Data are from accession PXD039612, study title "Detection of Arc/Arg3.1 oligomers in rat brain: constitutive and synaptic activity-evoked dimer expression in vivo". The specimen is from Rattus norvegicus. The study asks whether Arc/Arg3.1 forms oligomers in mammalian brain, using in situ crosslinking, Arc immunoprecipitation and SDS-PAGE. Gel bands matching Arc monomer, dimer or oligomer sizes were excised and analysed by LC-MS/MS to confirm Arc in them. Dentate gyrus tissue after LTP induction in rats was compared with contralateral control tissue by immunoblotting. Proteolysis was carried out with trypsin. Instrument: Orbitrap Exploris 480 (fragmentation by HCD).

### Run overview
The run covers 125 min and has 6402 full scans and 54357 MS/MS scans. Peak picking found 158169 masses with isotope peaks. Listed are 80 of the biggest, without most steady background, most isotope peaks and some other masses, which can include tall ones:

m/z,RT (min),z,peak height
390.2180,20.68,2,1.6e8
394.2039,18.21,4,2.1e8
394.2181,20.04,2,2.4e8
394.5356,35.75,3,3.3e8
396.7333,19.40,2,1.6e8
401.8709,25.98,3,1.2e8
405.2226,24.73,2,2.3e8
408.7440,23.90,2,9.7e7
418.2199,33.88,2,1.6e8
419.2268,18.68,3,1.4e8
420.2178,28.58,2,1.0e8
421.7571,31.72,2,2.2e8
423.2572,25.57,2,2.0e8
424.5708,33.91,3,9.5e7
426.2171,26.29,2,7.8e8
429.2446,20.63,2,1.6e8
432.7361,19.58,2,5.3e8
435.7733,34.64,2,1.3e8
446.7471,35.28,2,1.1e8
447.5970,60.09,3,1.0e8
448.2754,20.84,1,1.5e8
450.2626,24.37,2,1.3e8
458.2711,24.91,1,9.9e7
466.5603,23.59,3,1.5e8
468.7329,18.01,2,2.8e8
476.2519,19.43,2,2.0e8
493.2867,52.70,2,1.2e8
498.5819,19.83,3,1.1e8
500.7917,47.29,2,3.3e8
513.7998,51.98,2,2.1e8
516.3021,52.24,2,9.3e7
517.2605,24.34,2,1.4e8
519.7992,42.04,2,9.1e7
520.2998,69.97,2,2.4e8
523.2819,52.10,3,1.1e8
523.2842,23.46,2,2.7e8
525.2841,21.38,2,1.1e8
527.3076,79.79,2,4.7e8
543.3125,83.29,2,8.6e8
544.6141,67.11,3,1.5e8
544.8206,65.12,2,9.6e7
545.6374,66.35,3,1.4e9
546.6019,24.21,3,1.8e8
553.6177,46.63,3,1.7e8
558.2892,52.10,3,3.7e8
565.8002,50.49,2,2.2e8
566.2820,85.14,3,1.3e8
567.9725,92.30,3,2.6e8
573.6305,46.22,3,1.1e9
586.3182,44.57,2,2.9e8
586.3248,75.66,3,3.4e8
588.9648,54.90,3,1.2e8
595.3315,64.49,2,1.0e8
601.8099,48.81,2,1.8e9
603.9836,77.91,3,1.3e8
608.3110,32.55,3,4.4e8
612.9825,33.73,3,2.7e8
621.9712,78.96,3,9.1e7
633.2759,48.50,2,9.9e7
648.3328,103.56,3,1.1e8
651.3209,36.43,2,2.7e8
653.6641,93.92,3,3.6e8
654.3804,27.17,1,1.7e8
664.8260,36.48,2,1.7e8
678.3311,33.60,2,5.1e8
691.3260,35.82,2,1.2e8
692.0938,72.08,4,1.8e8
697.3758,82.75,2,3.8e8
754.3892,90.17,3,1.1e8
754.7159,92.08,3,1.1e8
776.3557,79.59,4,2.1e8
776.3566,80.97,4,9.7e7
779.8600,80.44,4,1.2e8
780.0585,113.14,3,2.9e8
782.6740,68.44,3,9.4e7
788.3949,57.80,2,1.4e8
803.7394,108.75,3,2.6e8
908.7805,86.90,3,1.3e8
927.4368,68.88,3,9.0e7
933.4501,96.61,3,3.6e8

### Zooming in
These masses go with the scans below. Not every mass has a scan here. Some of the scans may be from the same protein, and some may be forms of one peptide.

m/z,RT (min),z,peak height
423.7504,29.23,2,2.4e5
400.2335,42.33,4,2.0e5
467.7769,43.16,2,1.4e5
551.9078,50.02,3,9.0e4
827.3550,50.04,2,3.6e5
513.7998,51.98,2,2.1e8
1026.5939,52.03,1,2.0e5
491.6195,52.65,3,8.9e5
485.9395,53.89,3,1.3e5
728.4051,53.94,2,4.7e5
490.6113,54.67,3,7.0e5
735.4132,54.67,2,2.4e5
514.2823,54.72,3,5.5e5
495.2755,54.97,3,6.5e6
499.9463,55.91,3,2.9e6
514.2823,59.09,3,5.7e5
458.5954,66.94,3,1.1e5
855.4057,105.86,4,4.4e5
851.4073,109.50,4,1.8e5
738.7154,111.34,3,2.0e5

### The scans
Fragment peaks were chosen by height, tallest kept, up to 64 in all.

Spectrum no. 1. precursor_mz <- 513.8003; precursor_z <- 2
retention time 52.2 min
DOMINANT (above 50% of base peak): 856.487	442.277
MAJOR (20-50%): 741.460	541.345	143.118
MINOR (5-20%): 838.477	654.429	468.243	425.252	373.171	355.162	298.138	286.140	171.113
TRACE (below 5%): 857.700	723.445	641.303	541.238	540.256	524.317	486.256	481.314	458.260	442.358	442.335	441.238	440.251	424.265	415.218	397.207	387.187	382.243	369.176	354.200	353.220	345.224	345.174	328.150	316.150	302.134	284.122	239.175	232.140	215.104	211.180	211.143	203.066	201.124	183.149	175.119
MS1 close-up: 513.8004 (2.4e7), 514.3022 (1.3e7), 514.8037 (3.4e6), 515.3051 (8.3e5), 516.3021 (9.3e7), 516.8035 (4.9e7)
Matched peaks:
ion	m/z
a(2)	143.118
b(2)	171.113
y(1)	175.119
int(PI-CO)	183.149
int(SL)	201.124
int(DS)	203.066
int(PI)	211.143
int(VD)	215.104
y(2)	232.140
int(VDS-H2O)	284.122
b(3)	286.140
int(DSL-H2O)	298.138
int(VDS)	302.134
int(DSL)	316.150
a(4)	345.174
y(3)	345.224
b(4)-H2O	355.162
b(4)	373.171
int(VDSL)	415.218
y(4)-H2O	424.265
y(4)-NH3	425.252
y(4)	442.277
a(5)	458.260
b(5)-H2O	468.243
b(5)	486.256
y(5)-NH3	524.317
y(5)	541.345
y(6)	654.429
y(7)-H2O	723.445
y(7)	741.460
y(8)-H2O	838.477
y(8)	856.487
Possible peptides:
  AVDSLVPIGR [very strong]
From: ATP synthase F(1) complex subunit alpha, mitochondrial (Atp5f1a, P15999)

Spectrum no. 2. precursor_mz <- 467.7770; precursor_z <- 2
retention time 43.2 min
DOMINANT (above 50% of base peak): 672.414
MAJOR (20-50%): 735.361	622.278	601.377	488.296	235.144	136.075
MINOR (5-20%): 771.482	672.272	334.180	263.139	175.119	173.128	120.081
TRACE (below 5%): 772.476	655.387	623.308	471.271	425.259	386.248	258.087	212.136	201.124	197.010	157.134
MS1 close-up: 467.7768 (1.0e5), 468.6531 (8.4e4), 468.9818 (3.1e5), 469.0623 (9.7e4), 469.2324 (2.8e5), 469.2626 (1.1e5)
Matched peaks:
ion	m/z
imm(Y)	136.075
y(1)	175.119
a(2)	235.144
b(2)	263.139
b(3)	334.180
y(7) 2+	386.248
y(4)-NH3	471.271
y(4)	488.296
y(5)	601.377
y(6)-NH3	655.387
y(6)	672.414
y(7)	771.482
Possible peptides:
  YVAIGQKR [very strong]
From: ATP synthase F(1) complex subunit alpha, mitochondrial (Atp5f1a, P15999)

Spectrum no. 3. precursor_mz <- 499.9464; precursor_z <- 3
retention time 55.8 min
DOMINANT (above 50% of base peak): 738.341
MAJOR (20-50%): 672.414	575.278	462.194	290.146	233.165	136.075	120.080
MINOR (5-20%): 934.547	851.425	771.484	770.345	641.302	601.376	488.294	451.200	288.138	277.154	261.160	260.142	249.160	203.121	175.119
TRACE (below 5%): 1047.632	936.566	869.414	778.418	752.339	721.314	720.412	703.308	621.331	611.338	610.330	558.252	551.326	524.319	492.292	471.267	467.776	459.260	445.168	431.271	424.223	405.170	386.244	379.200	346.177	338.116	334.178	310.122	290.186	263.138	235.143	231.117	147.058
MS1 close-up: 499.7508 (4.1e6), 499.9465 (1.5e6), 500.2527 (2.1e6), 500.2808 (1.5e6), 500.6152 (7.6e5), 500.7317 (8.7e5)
Compared with scan 2, the neutral mass is about 563.28 Da heavier. Shared peaks include that scan's y(1), y(4), y(5), y(6), y(7) and y(7) 2+.
Matched peaks:
ion	m/z
imm(Y)	136.075
y(1)	175.119
a(2)	249.160
b(2)	277.154
int(YVA)	334.178
y(7) 2+	386.244
y(3)	431.271
b(3)	451.200
y(8)-NH3 2+	459.260
y(8) 2+	467.776
y(4)-NH3	471.267
y(4)	488.294
y(9) 2+	524.319
y(5)	601.376
y(10) 2+	611.338
y(6)	672.414
y(7)	771.484
y(8)	934.547
y(9)	1047.632
Possible peptides:
  LYC(pam)IYVAIGQKR [strong]
From: ATP synthase F(1) complex subunit alpha, mitochondrial (Atp5f1a, P15999)

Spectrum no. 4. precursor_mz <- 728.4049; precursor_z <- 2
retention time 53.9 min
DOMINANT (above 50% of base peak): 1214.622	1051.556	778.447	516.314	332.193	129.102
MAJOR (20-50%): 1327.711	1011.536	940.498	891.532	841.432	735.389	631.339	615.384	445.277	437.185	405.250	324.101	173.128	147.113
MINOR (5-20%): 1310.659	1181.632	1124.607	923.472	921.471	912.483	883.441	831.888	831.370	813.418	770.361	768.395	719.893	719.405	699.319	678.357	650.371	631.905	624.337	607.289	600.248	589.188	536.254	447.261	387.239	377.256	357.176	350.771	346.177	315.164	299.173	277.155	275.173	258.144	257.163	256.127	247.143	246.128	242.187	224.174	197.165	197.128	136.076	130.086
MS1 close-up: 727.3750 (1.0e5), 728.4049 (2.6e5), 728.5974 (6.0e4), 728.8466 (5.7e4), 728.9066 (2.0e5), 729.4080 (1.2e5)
Matched peaks:
ion	m/z
y(1)-H2O	129.102
y(1)-NH3	130.086
imm(Y)	136.076
y(1)	147.113
b(2)-H2O	224.174
b(2)	242.187
y(2)-H2O	257.163
y(2)-NH3	258.144
y(2)	275.173
int(LY)	277.155
int(IGQ)	299.173
y(3)-NH3	315.164
int(YC(cam))	324.101
y(3)	332.193
a(3)	377.256
b(3)-H2O	387.239
b(3)	405.250
int(LYC(cam))	437.185
y(4)	445.277
int(IYVA)	447.261
y(5)	516.314
int(C(cam)IYV)	536.254
int(YC(cam)IY)	600.248
y(6)	615.384
precursor-H2O 2+	719.405
precursor-NH3 2+	719.893
y(7)	778.447
b(6)	841.432
y(8)	891.532
b(7)-NH3	923.472
b(7)	940.498
b(8)	1011.536
y(9)	1051.556
b(9)	1124.607
b(10)	1181.632
y(10)	1214.622
y(11)	1327.711
Possible peptides:
  KLYC(cam)IYVAIGQK [very strong]
From: ATP synthase F(1) complex subunit alpha, mitochondrial (Atp5f1a, P15999)

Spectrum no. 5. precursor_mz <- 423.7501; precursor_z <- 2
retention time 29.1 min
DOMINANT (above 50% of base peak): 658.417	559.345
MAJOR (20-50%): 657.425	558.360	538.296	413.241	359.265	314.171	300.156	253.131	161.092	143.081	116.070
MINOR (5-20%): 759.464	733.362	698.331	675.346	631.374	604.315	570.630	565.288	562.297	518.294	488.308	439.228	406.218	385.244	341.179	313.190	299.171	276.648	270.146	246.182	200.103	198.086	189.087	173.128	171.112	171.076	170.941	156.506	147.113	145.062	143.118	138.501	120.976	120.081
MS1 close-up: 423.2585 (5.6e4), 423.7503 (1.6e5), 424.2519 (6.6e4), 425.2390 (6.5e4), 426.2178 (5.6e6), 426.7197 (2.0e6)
Matched peaks:
ion	m/z
int(VA-CO)	143.118
y(1)	147.113
a(2)	161.092
b(2)-H2O	171.076
int(VA)	171.112
b(2)	189.087
y(2)	246.182
b(3)-H2O	270.146
int(VAQ(deam))	300.156
int(AQ(deam)L)	314.171
b(4)-H2O	341.179
y(3)	359.265
int(VAQ(deam)L)	413.241
y(4)	488.308
y(5)	559.345
y(6)	658.417
y(7)	759.464
Possible peptides:
  STVAQ(deam)LVK [very strong]
From: ATP synthase F(1) complex subunit alpha, mitochondrial (Atp5f1a, P15999)

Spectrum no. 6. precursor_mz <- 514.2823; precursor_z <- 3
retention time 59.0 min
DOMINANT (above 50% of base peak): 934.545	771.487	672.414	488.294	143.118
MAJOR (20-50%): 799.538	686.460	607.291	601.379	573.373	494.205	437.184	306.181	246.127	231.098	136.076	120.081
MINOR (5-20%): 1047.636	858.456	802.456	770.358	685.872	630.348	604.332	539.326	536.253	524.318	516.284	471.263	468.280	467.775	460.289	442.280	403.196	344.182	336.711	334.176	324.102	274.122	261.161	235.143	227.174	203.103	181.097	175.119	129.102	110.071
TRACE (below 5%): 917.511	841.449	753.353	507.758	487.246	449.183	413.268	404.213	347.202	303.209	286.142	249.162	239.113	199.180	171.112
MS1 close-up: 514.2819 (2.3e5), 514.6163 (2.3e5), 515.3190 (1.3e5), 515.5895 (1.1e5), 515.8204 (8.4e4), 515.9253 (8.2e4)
Relative to scan 3, this peptide measures about 43.01 Da heavier. The peaks in common include that scan's y(4), y(5), y(6), y(7), y(8), y(8) 2+, y(9) and y(9) 2+. Shifted by that mass: scan 3's b(3) to 494.205.
Matched peaks:
ion	m/z
imm(Y)	136.076
a(1)	143.118
b(1)	171.112
y(1)	175.119
int(C(cam)I-CO)	246.127
int(C(cam)I)	274.122
y(2)	303.209
a(2)	306.181
int(YC(cam))	324.102
b(2)	334.176
y(6) 2+	336.711
int(YC(cam)I)	437.184
y(8) 2+	467.775
y(4)-NH3	471.263
y(4)	488.294
b(3)	494.205
y(9) 2+	524.318
int(C(cam)IYV)	536.253
y(5)	601.379
y(10) 2+	604.332
b(4)	607.291
y(6)	672.414
y(11) 2+	685.872
b(5)	770.358
y(7)	771.487
y(8)-NH3	917.511
y(8)	934.545
y(9)	1047.636
Possible peptides:
  (cam)-LYC(cam)IYVAIGQKR [strong]
From: ATP synthase F(1) complex subunit alpha, mitochondrial (Atp5f1a, P15999)

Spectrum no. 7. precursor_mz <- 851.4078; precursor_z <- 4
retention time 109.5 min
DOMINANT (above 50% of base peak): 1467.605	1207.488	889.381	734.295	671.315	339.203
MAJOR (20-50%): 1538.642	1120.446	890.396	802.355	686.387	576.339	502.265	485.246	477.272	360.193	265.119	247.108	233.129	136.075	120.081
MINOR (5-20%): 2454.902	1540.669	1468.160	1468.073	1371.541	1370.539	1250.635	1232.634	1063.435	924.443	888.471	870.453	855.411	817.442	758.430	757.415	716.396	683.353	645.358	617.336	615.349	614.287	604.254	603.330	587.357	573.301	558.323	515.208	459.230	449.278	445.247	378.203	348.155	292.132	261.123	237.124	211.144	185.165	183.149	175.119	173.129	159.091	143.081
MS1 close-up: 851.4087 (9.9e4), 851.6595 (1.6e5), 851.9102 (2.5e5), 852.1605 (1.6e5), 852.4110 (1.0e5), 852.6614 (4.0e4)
Matched peaks:
ion	m/z
imm(F)	120.081
imm(Y)	136.075
int(AA)	143.081
y(1)	175.119
int(PL-CO)	183.149
int(PL)	211.144
int(PY-CO)	233.129
a(2)	237.124
b(2)-H2O	247.108
int(PY)	261.123
b(2)	265.119
int(PLQ)	339.203
int(PYS)	348.155
b(3)-H2O	360.193
b(3)	378.203
int(YLAP)	445.247
a(4)	449.278
b(4)	477.272
y(3)	485.246
int(PLQY)	502.265
b(5)-H2O	558.323
b(5)	576.339
y(10) 2+	604.254
y(4)	614.287
int(PLQYL)	615.349
b(6)-H2O	645.358
y(5)	671.315
int(PLQYLA)	686.387
b(7)-H2O	716.396
y(6)	802.355
b(8)-H2O	817.442
y(7)	889.381
y(8)	1063.435
y(9)	1120.446
y(10)	1207.488
b(13)	1250.635
y(11)	1370.539
y(11) isotope	1371.541
y(12)	1467.605
y(13)	1538.642
Possible peptides:
  YTIVVSATASDAAPLQYLAPYSGC(pam)SMGEYFR [strong]
From: ATP synthase F(1) complex subunit alpha, mitochondrial (Atp5f1a, P15999)

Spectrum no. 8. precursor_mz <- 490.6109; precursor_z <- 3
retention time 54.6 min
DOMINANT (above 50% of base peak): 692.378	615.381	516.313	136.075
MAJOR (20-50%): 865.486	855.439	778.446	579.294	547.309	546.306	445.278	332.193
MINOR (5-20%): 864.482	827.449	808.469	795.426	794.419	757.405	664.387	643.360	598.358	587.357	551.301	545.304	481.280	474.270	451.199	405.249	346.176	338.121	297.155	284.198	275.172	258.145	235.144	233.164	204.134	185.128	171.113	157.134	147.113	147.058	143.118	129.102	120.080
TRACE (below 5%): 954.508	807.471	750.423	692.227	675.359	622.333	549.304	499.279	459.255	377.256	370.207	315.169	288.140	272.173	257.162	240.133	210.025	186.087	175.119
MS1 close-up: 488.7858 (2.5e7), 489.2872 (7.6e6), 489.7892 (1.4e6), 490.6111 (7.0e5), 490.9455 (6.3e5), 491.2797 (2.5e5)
Compared with scan 4, this peptide measures about 14.02 Da heavier. Recurring here: scan 4's b(3), y(1), y(2), y(3), y(4), y(5), y(6) and y(7). Shifted by that mass: that scan's b(6) to 855.439, b(7) to 954.508.
Matched peaks:
ion	m/z
y(1)-H2O	129.102
imm(Y)	136.075
int(VA-CO)	143.118
y(1)	147.113
int(AI-CO)	157.134
int(VA)	171.113
int(AI)	185.128
int(GQ)	186.087
y(2)-H2O	257.162
y(2)-NH3	258.145
y(2)	275.172
int(VAI)	284.198
y(3)-NH3	315.169
y(3)	332.193
int(AIGQ)	370.207
a(3)	377.256
b(3)	405.249
y(4)	445.278
int(LYC(pam))	451.199
y(5)	516.313
a(4)	551.301
b(4)	579.294
y(6)-NH3	598.358
y(6)	615.381
a(5)	664.387
b(5)	692.378
y(7)	778.446
a(6)	827.449
b(6)	855.439
b(7)	954.508
Possible peptides:
  KLYC(pam)IYVAIGQK [strong]
From: ATP synthase F(1) complex subunit alpha, mitochondrial (Atp5f1a, P15999)

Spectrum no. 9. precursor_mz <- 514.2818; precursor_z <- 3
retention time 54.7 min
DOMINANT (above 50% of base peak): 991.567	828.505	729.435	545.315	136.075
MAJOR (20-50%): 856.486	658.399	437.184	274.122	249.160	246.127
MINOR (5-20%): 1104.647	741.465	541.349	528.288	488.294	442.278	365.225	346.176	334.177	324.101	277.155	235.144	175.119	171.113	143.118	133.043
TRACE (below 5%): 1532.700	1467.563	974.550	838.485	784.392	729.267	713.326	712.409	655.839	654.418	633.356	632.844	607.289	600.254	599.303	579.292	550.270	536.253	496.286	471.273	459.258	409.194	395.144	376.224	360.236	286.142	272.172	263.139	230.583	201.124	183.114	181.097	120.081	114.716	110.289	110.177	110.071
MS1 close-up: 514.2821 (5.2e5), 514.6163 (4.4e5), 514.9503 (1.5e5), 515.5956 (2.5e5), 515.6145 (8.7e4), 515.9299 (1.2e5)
Relative to scan 3, this peptide measures about 43.01 Da heavier. Recurring here: that scan's b(2) and y(1). Shifted by that mass, divided by the ion's charge: scan 3's y(10) 2+ to 632.844.
Matched peaks:
ion	m/z
imm(C(cam))	133.043
imm(Y)	136.075
int(VA-CO)	143.118
int(VA)	171.113
y(1)	175.119
int(YV-CO)	235.144
int(C(cam)I-CO)	246.127
a(2)	249.160
int(YV)	263.139
int(C(cam)I)	274.122
b(2)	277.155
int(YC(cam))	324.101
int(YVA)	334.177
y(2)	360.236
y(6) 2+	365.225
int(IYV)	376.224
a(3)	409.194
b(3)	437.184
y(3)-NH3	471.273
y(3)	488.294
y(8) 2+	496.286
y(4)-NH3	528.288
int(C(cam)IYV)	536.253
y(4)	545.315
b(4)	550.270
y(10) 2+	632.844
y(5)	658.399
y(6)-NH3	712.409
b(5)	713.326
y(6)	729.435
y(7)	828.505
y(8)-NH3	974.550
y(8)	991.567
y(9)	1104.647
Possible peptides:
  LYC(cam)IYVAIGQK(cam)R [strong]
From: ATP synthase F(1) complex subunit alpha, mitochondrial (Atp5f1a, P15999)

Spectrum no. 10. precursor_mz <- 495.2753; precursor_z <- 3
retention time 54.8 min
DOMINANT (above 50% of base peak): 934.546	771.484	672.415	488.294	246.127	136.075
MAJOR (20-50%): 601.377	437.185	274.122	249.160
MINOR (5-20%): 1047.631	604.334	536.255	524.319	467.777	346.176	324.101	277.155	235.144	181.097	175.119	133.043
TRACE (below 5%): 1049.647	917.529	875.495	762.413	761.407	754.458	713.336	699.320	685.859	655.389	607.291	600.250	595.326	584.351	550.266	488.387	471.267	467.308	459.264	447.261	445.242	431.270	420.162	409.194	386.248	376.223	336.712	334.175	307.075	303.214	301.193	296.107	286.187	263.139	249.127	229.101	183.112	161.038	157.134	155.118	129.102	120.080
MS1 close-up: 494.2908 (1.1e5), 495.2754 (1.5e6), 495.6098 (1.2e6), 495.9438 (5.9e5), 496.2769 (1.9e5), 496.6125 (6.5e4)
Relative to scan 9, this peptide measures about 57.02 Da lighter. The peaks in common include scan 9's b(2), b(3), b(4), b(5) and y(1). Moved by the same mass: that scan's y(2) to 303.214, y(3) to 431.270, y(4) to 488.294, y(5) to 601.377, y(6) to 672.415.
Matched peaks:
ion	m/z
imm(C(cam))	133.043
imm(Y)	136.075
y(1)	175.119
int(YV-CO)	235.144
int(C(cam)I-CO)	246.127
a(2)	249.160
int(YV)	263.139
int(C(cam)I)	274.122
b(2)	277.155
y(2)-NH3	286.187
int(YC(cam)-CO)	296.107
y(5) 2+	301.193
y(2)	303.214
int(YC(cam))	324.101
int(YVA)	334.175
y(6) 2+	336.712
int(IYV)	376.223
y(7) 2+	386.248
a(3)	409.194
y(3)	431.270
b(3)	437.185
int(IYVA)	447.261
y(8)-NH3 2+	459.264
y(8) 2+	467.777
y(4)-NH3	471.267
y(4)	488.294
y(9) 2+	524.319
int(C(cam)IYV)	536.255
b(4)	550.266
y(5)-NH3	584.351
int(YC(cam)IY)	600.250
y(5)	601.377
y(10) 2+	604.334
y(6)-NH3	655.389
y(6)	672.415
y(11) 2+	685.859
b(5)	713.336
y(7)-NH3	754.458
y(7)	771.484
y(8)-NH3	917.529
y(8)	934.546
y(9)	1047.631
Possible peptides:
  LYC(cam)IYVAIGQKR [very strong]
From: ATP synthase F(1) complex subunit alpha, mitochondrial (Atp5f1a, P15999)

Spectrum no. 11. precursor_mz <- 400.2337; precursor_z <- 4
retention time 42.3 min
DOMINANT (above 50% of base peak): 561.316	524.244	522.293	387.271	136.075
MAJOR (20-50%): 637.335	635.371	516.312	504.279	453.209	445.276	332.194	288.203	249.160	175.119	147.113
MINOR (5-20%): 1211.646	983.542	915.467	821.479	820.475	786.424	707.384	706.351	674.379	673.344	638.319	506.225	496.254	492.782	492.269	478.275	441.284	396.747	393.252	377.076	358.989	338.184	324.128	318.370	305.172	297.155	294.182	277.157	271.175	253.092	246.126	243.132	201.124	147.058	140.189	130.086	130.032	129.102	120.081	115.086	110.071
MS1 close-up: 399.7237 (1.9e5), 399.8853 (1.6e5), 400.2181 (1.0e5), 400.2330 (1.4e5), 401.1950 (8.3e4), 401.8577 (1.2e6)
Against scan 8, this peptide measures about 128.09 Da heavier. Shared peaks include scan 8's y(1), y(3), y(4) and y(5). Moved by the same mass: that scan's b(4) to 707.384 (b(5) here), b(5) to 820.475 (b(6) here), b(6) to 983.542 (b(7) here).
Matched peaks:
ion	m/z
b(2) 2+	129.102
y(1)-NH3	130.086
imm(Y)	136.075
y(1)	147.113
y(3)	332.194
y(4)	445.276
b(7) 2+	492.269
y(5)	516.312
b(5)	707.384
b(6)	820.475
b(6) isotope	821.479
b(7)	983.542
Possible peptides:
  KKLYC(pam)IYVAIGQK [moderate]
From: ATP synthase F(1) complex subunit alpha, mitochondrial (Atp5f1a, P15999), if the peptide is right

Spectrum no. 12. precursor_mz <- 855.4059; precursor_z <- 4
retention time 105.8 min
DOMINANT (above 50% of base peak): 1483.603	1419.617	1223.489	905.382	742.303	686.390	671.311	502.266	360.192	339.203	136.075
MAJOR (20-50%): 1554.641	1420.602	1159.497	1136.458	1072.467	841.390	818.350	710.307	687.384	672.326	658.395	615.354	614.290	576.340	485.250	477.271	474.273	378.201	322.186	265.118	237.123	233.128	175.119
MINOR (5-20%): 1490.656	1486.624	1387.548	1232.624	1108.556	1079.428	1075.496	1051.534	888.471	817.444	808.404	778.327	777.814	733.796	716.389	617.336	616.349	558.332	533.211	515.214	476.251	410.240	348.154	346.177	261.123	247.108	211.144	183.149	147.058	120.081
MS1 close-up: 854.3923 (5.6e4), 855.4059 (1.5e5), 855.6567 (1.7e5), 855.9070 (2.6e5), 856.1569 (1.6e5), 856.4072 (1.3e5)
Against scan 7, this peptide measures about 15.99 Da heavier. The peaks in common include scan 7's b(2), b(3), b(4), b(5), y(1), y(3), y(4) and y(5). Shifted by that mass: that scan's y(6) to 818.350, y(7) to 905.382, y(8) to 1079.428, y(9) to 1136.458, y(10) to 1223.489.
Matched peaks:
ion	m/z
imm(F)	120.081
imm(Y)	136.075
y(1)	175.119
int(PL-CO)	183.149
int(PL)	211.144
int(PY-CO)	233.128
a(2)	237.123
b(2)-H2O	247.108
int(PY)	261.123
b(2)	265.118
y(2)	322.186
int(PLQ)	339.203
int(PYS)	348.154
b(3)-H2O	360.192
b(3)	378.201
int(APLQ)	410.240
int(QYLA)	476.251
b(4)	477.271
y(3)	485.250
int(PLQY)	502.266
b(5)-H2O	558.332
b(5)	576.340
y(4)	614.290
int(PLQYL)	615.354
y(5)	671.311
int(PLQYLA)	686.390
y(12)-CH4SO 2+	710.307
b(7)-H2O	716.389
y(12)-NH3 2+	733.796
y(12) 2+	742.303
y(13) 2+	777.814
b(8)-H2O	817.444
y(6)	818.350
b(9)-H2O	888.471
y(7)	905.382
y(8)	1079.428
b(11)	1108.556
y(9)	1136.458
y(10)	1223.489
b(13)-H2O	1232.624
y(12)	1483.603
y(13)	1554.641
Possible peptides:
  YTIVVSATASDAAPLQYLAPYSGC(pam)SM(ox)GEYFR [strong]
From: ATP synthase F(1) complex subunit alpha, mitochondrial (Atp5f1a, P15999)

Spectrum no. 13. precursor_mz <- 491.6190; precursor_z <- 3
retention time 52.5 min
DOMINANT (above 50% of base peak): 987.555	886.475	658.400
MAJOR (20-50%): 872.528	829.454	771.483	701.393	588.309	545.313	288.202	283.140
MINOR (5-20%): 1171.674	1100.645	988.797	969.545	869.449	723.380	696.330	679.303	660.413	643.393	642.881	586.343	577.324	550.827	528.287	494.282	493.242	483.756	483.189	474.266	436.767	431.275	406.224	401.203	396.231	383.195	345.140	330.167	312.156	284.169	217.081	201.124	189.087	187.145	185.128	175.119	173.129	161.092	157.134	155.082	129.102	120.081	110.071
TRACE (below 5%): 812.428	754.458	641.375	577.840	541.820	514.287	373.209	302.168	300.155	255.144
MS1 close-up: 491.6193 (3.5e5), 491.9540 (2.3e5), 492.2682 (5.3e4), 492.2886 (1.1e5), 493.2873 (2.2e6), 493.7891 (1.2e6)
Matched peaks:
ion	m/z
int(IA-CO)	157.134
a(2)	161.092
int(SI-CO)	173.129
y(1)	175.119
int(IA)	185.128
b(2)	189.087
int(SI)	201.124
int(DT)	217.081
int(AID)	300.155
b(3)	302.168
int(IDT-H2O)	312.156
int(IDT)	330.167
b(4)	373.209
int(AIDT)	401.203
y(3)	431.275
y(7) 2+	436.767
y(8) 2+	494.282
y(4)-NH3	528.287
y(9)-H2O 2+	541.820
y(4)	545.313
y(9) 2+	550.827
y(10)-NH3 2+	577.840
y(10) 2+	586.343
y(5)-NH3	641.375
y(11) 2+	642.881
y(5)	658.400
y(6)-NH3	754.458
y(6)	771.483
y(7)	872.528
y(8)-H2O	969.545
y(8)	987.555
y(9)	1100.645
y(10)	1171.674
Possible peptides:
  TSIAIDTIINQKR [very strong]
From: ATP synthase F(1) complex subunit alpha, mitochondrial (Atp5f1a, P15999)

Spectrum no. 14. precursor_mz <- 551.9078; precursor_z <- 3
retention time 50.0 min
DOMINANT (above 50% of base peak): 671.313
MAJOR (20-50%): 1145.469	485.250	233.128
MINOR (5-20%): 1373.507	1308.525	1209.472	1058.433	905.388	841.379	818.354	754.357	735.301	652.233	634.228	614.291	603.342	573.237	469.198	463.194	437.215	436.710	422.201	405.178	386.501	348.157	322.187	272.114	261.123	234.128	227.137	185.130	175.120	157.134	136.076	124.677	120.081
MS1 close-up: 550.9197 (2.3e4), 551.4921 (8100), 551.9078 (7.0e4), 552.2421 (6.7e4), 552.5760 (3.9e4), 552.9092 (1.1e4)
Relative to scan 12, this peptide measures about 1764.89 Da lighter. Shared peaks include that scan's y(1), y(2), y(3), y(4), y(5), y(6) and y(7).
Matched peaks:
ion	m/z
imm(F)	120.081
imm(Y)	136.076
a(2)	157.134
y(1)	175.120
b(2)	185.130
int(PY-CO)	233.128
int(PY)	261.123
y(2)	322.187
int(PYS)	348.157
int(PYSG)	405.178
y(3)	485.250
y(4)	614.291
y(5)	671.313
y(12) 2+	735.301
y(6)-CH4SO	754.357
y(6)	818.354
y(7)	905.388
y(10)-CH4SO	1145.469
y(10)	1209.472
Possible peptides:
  LAPYSGC(cam)SM(ox)GEYFR [very strong]
From: ATP synthase F(1) complex subunit alpha, mitochondrial (Atp5f1a, P15999)

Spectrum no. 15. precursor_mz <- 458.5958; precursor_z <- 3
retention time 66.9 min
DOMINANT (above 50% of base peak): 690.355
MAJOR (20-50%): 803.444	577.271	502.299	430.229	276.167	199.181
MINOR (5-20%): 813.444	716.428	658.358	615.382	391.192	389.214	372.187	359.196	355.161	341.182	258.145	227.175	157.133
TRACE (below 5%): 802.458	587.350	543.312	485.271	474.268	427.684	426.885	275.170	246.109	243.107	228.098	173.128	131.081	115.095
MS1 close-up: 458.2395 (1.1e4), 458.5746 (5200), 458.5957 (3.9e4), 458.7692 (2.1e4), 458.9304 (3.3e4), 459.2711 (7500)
Matched peaks:
ion	m/z
a(1)	131.081
b(2)-H2O	228.098
b(2)	246.109
y(2)-NH3	258.145
y(2)	275.170
b(3)-H2O	341.182
b(3)	359.196
y(3)-NH3	372.187
y(3)	389.214
b(4)	430.229
y(4)-NH3	485.271
y(4)	502.299
b(5)	543.312
y(5)	615.382
y(6)	716.428
y(7)-H2O	813.444
Possible peptides:
  (cam)-TSIAIDTIINQK [weak]
From: ATP synthase F(1) complex subunit alpha, mitochondrial (Atp5f1a, P15999), if the peptide is right

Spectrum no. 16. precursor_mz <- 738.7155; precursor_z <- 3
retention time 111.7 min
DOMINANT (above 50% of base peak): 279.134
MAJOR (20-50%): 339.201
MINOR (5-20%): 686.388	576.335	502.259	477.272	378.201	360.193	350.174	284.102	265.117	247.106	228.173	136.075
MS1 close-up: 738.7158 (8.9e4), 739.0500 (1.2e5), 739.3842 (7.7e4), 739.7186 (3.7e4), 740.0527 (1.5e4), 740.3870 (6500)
Relative to scan 7, the neutral mass is about 1188.48 Da lighter. Shared peaks include that scan's b(2), b(3), b(4) and b(5). Moved by the same mass: that scan's y(12) to 279.134 (y(2) here), y(13) to 350.174 (y(3) here).
Matched peaks:
ion	m/z
imm(Y)	136.075
b(2)-H2O	247.106
b(2)	265.117
y(2)	279.134
int(PLQ)	339.201
y(3)	350.174
b(3)-H2O	360.193
b(3)	378.201
b(4)	477.272
b(5)	576.335
int(PLQYLA)	686.388
Possible peptides:
  YTIVVSATASDAAPLQYLAPY [strong]
From: ATP synthase F(1) complex subunit alpha, mitochondrial (Atp5f1a, P15999)

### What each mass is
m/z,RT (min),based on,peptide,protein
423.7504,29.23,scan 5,STVAQ(deam)LVK,Atp5f1a
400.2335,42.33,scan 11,KKLYC(pam)IYVAIGQK (uncertain),"Atp5f1a, if the peptide is right"
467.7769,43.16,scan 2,YVAIGQKR,Atp5f1a
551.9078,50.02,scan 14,LAPYSGC(cam)SM(ox)GEYFR,Atp5f1a
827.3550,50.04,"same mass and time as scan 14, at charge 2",LAPYSGC(cam)SM(ox)GEYFR,Atp5f1a
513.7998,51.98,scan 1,AVDSLVPIGR,Atp5f1a
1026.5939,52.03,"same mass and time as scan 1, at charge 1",AVDSLVPIGR,Atp5f1a
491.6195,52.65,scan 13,TSIAIDTIINQKR,Atp5f1a
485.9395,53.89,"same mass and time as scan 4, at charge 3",KLYC(cam)IYVAIGQK,Atp5f1a
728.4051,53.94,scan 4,KLYC(cam)IYVAIGQK,Atp5f1a
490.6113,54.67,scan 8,KLYC(pam)IYVAIGQK,Atp5f1a
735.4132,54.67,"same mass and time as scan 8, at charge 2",KLYC(pam)IYVAIGQK,Atp5f1a
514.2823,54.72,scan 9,LYC(cam)IYVAIGQK(cam)R,Atp5f1a
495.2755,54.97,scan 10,LYC(cam)IYVAIGQKR,Atp5f1a
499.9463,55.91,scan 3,LYC(pam)IYVAIGQKR,Atp5f1a
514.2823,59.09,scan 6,(cam)-LYC(cam)IYVAIGQKR,Atp5f1a
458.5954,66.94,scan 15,(cam)-TSIAIDTIINQK (only a guess),"Atp5f1a, if the peptide is right"
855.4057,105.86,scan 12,YTIVVSATASDAAPLQYLAPYSGC(pam)SM(ox)GEYFR,Atp5f1a
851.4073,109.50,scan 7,YTIVVSATASDAAPLQYLAPYSGC(pam)SMGEYFR,Atp5f1a
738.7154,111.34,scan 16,YTIVVSATASDAAPLQYLAPY,Atp5f1a

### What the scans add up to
- Scans 1, 2, 3, 4, 5, 6, 7, 8, 9, 10, 12, 13, 14 and 16: 9 peptides of ATP synthase F(1) complex subunit alpha, mitochondrial (Atp5f1a, P15999). These scans cover residues 195-204, 219-231, 241-261 and 271-301 of its 553 residues. Scans 11 and 15 may belong here too.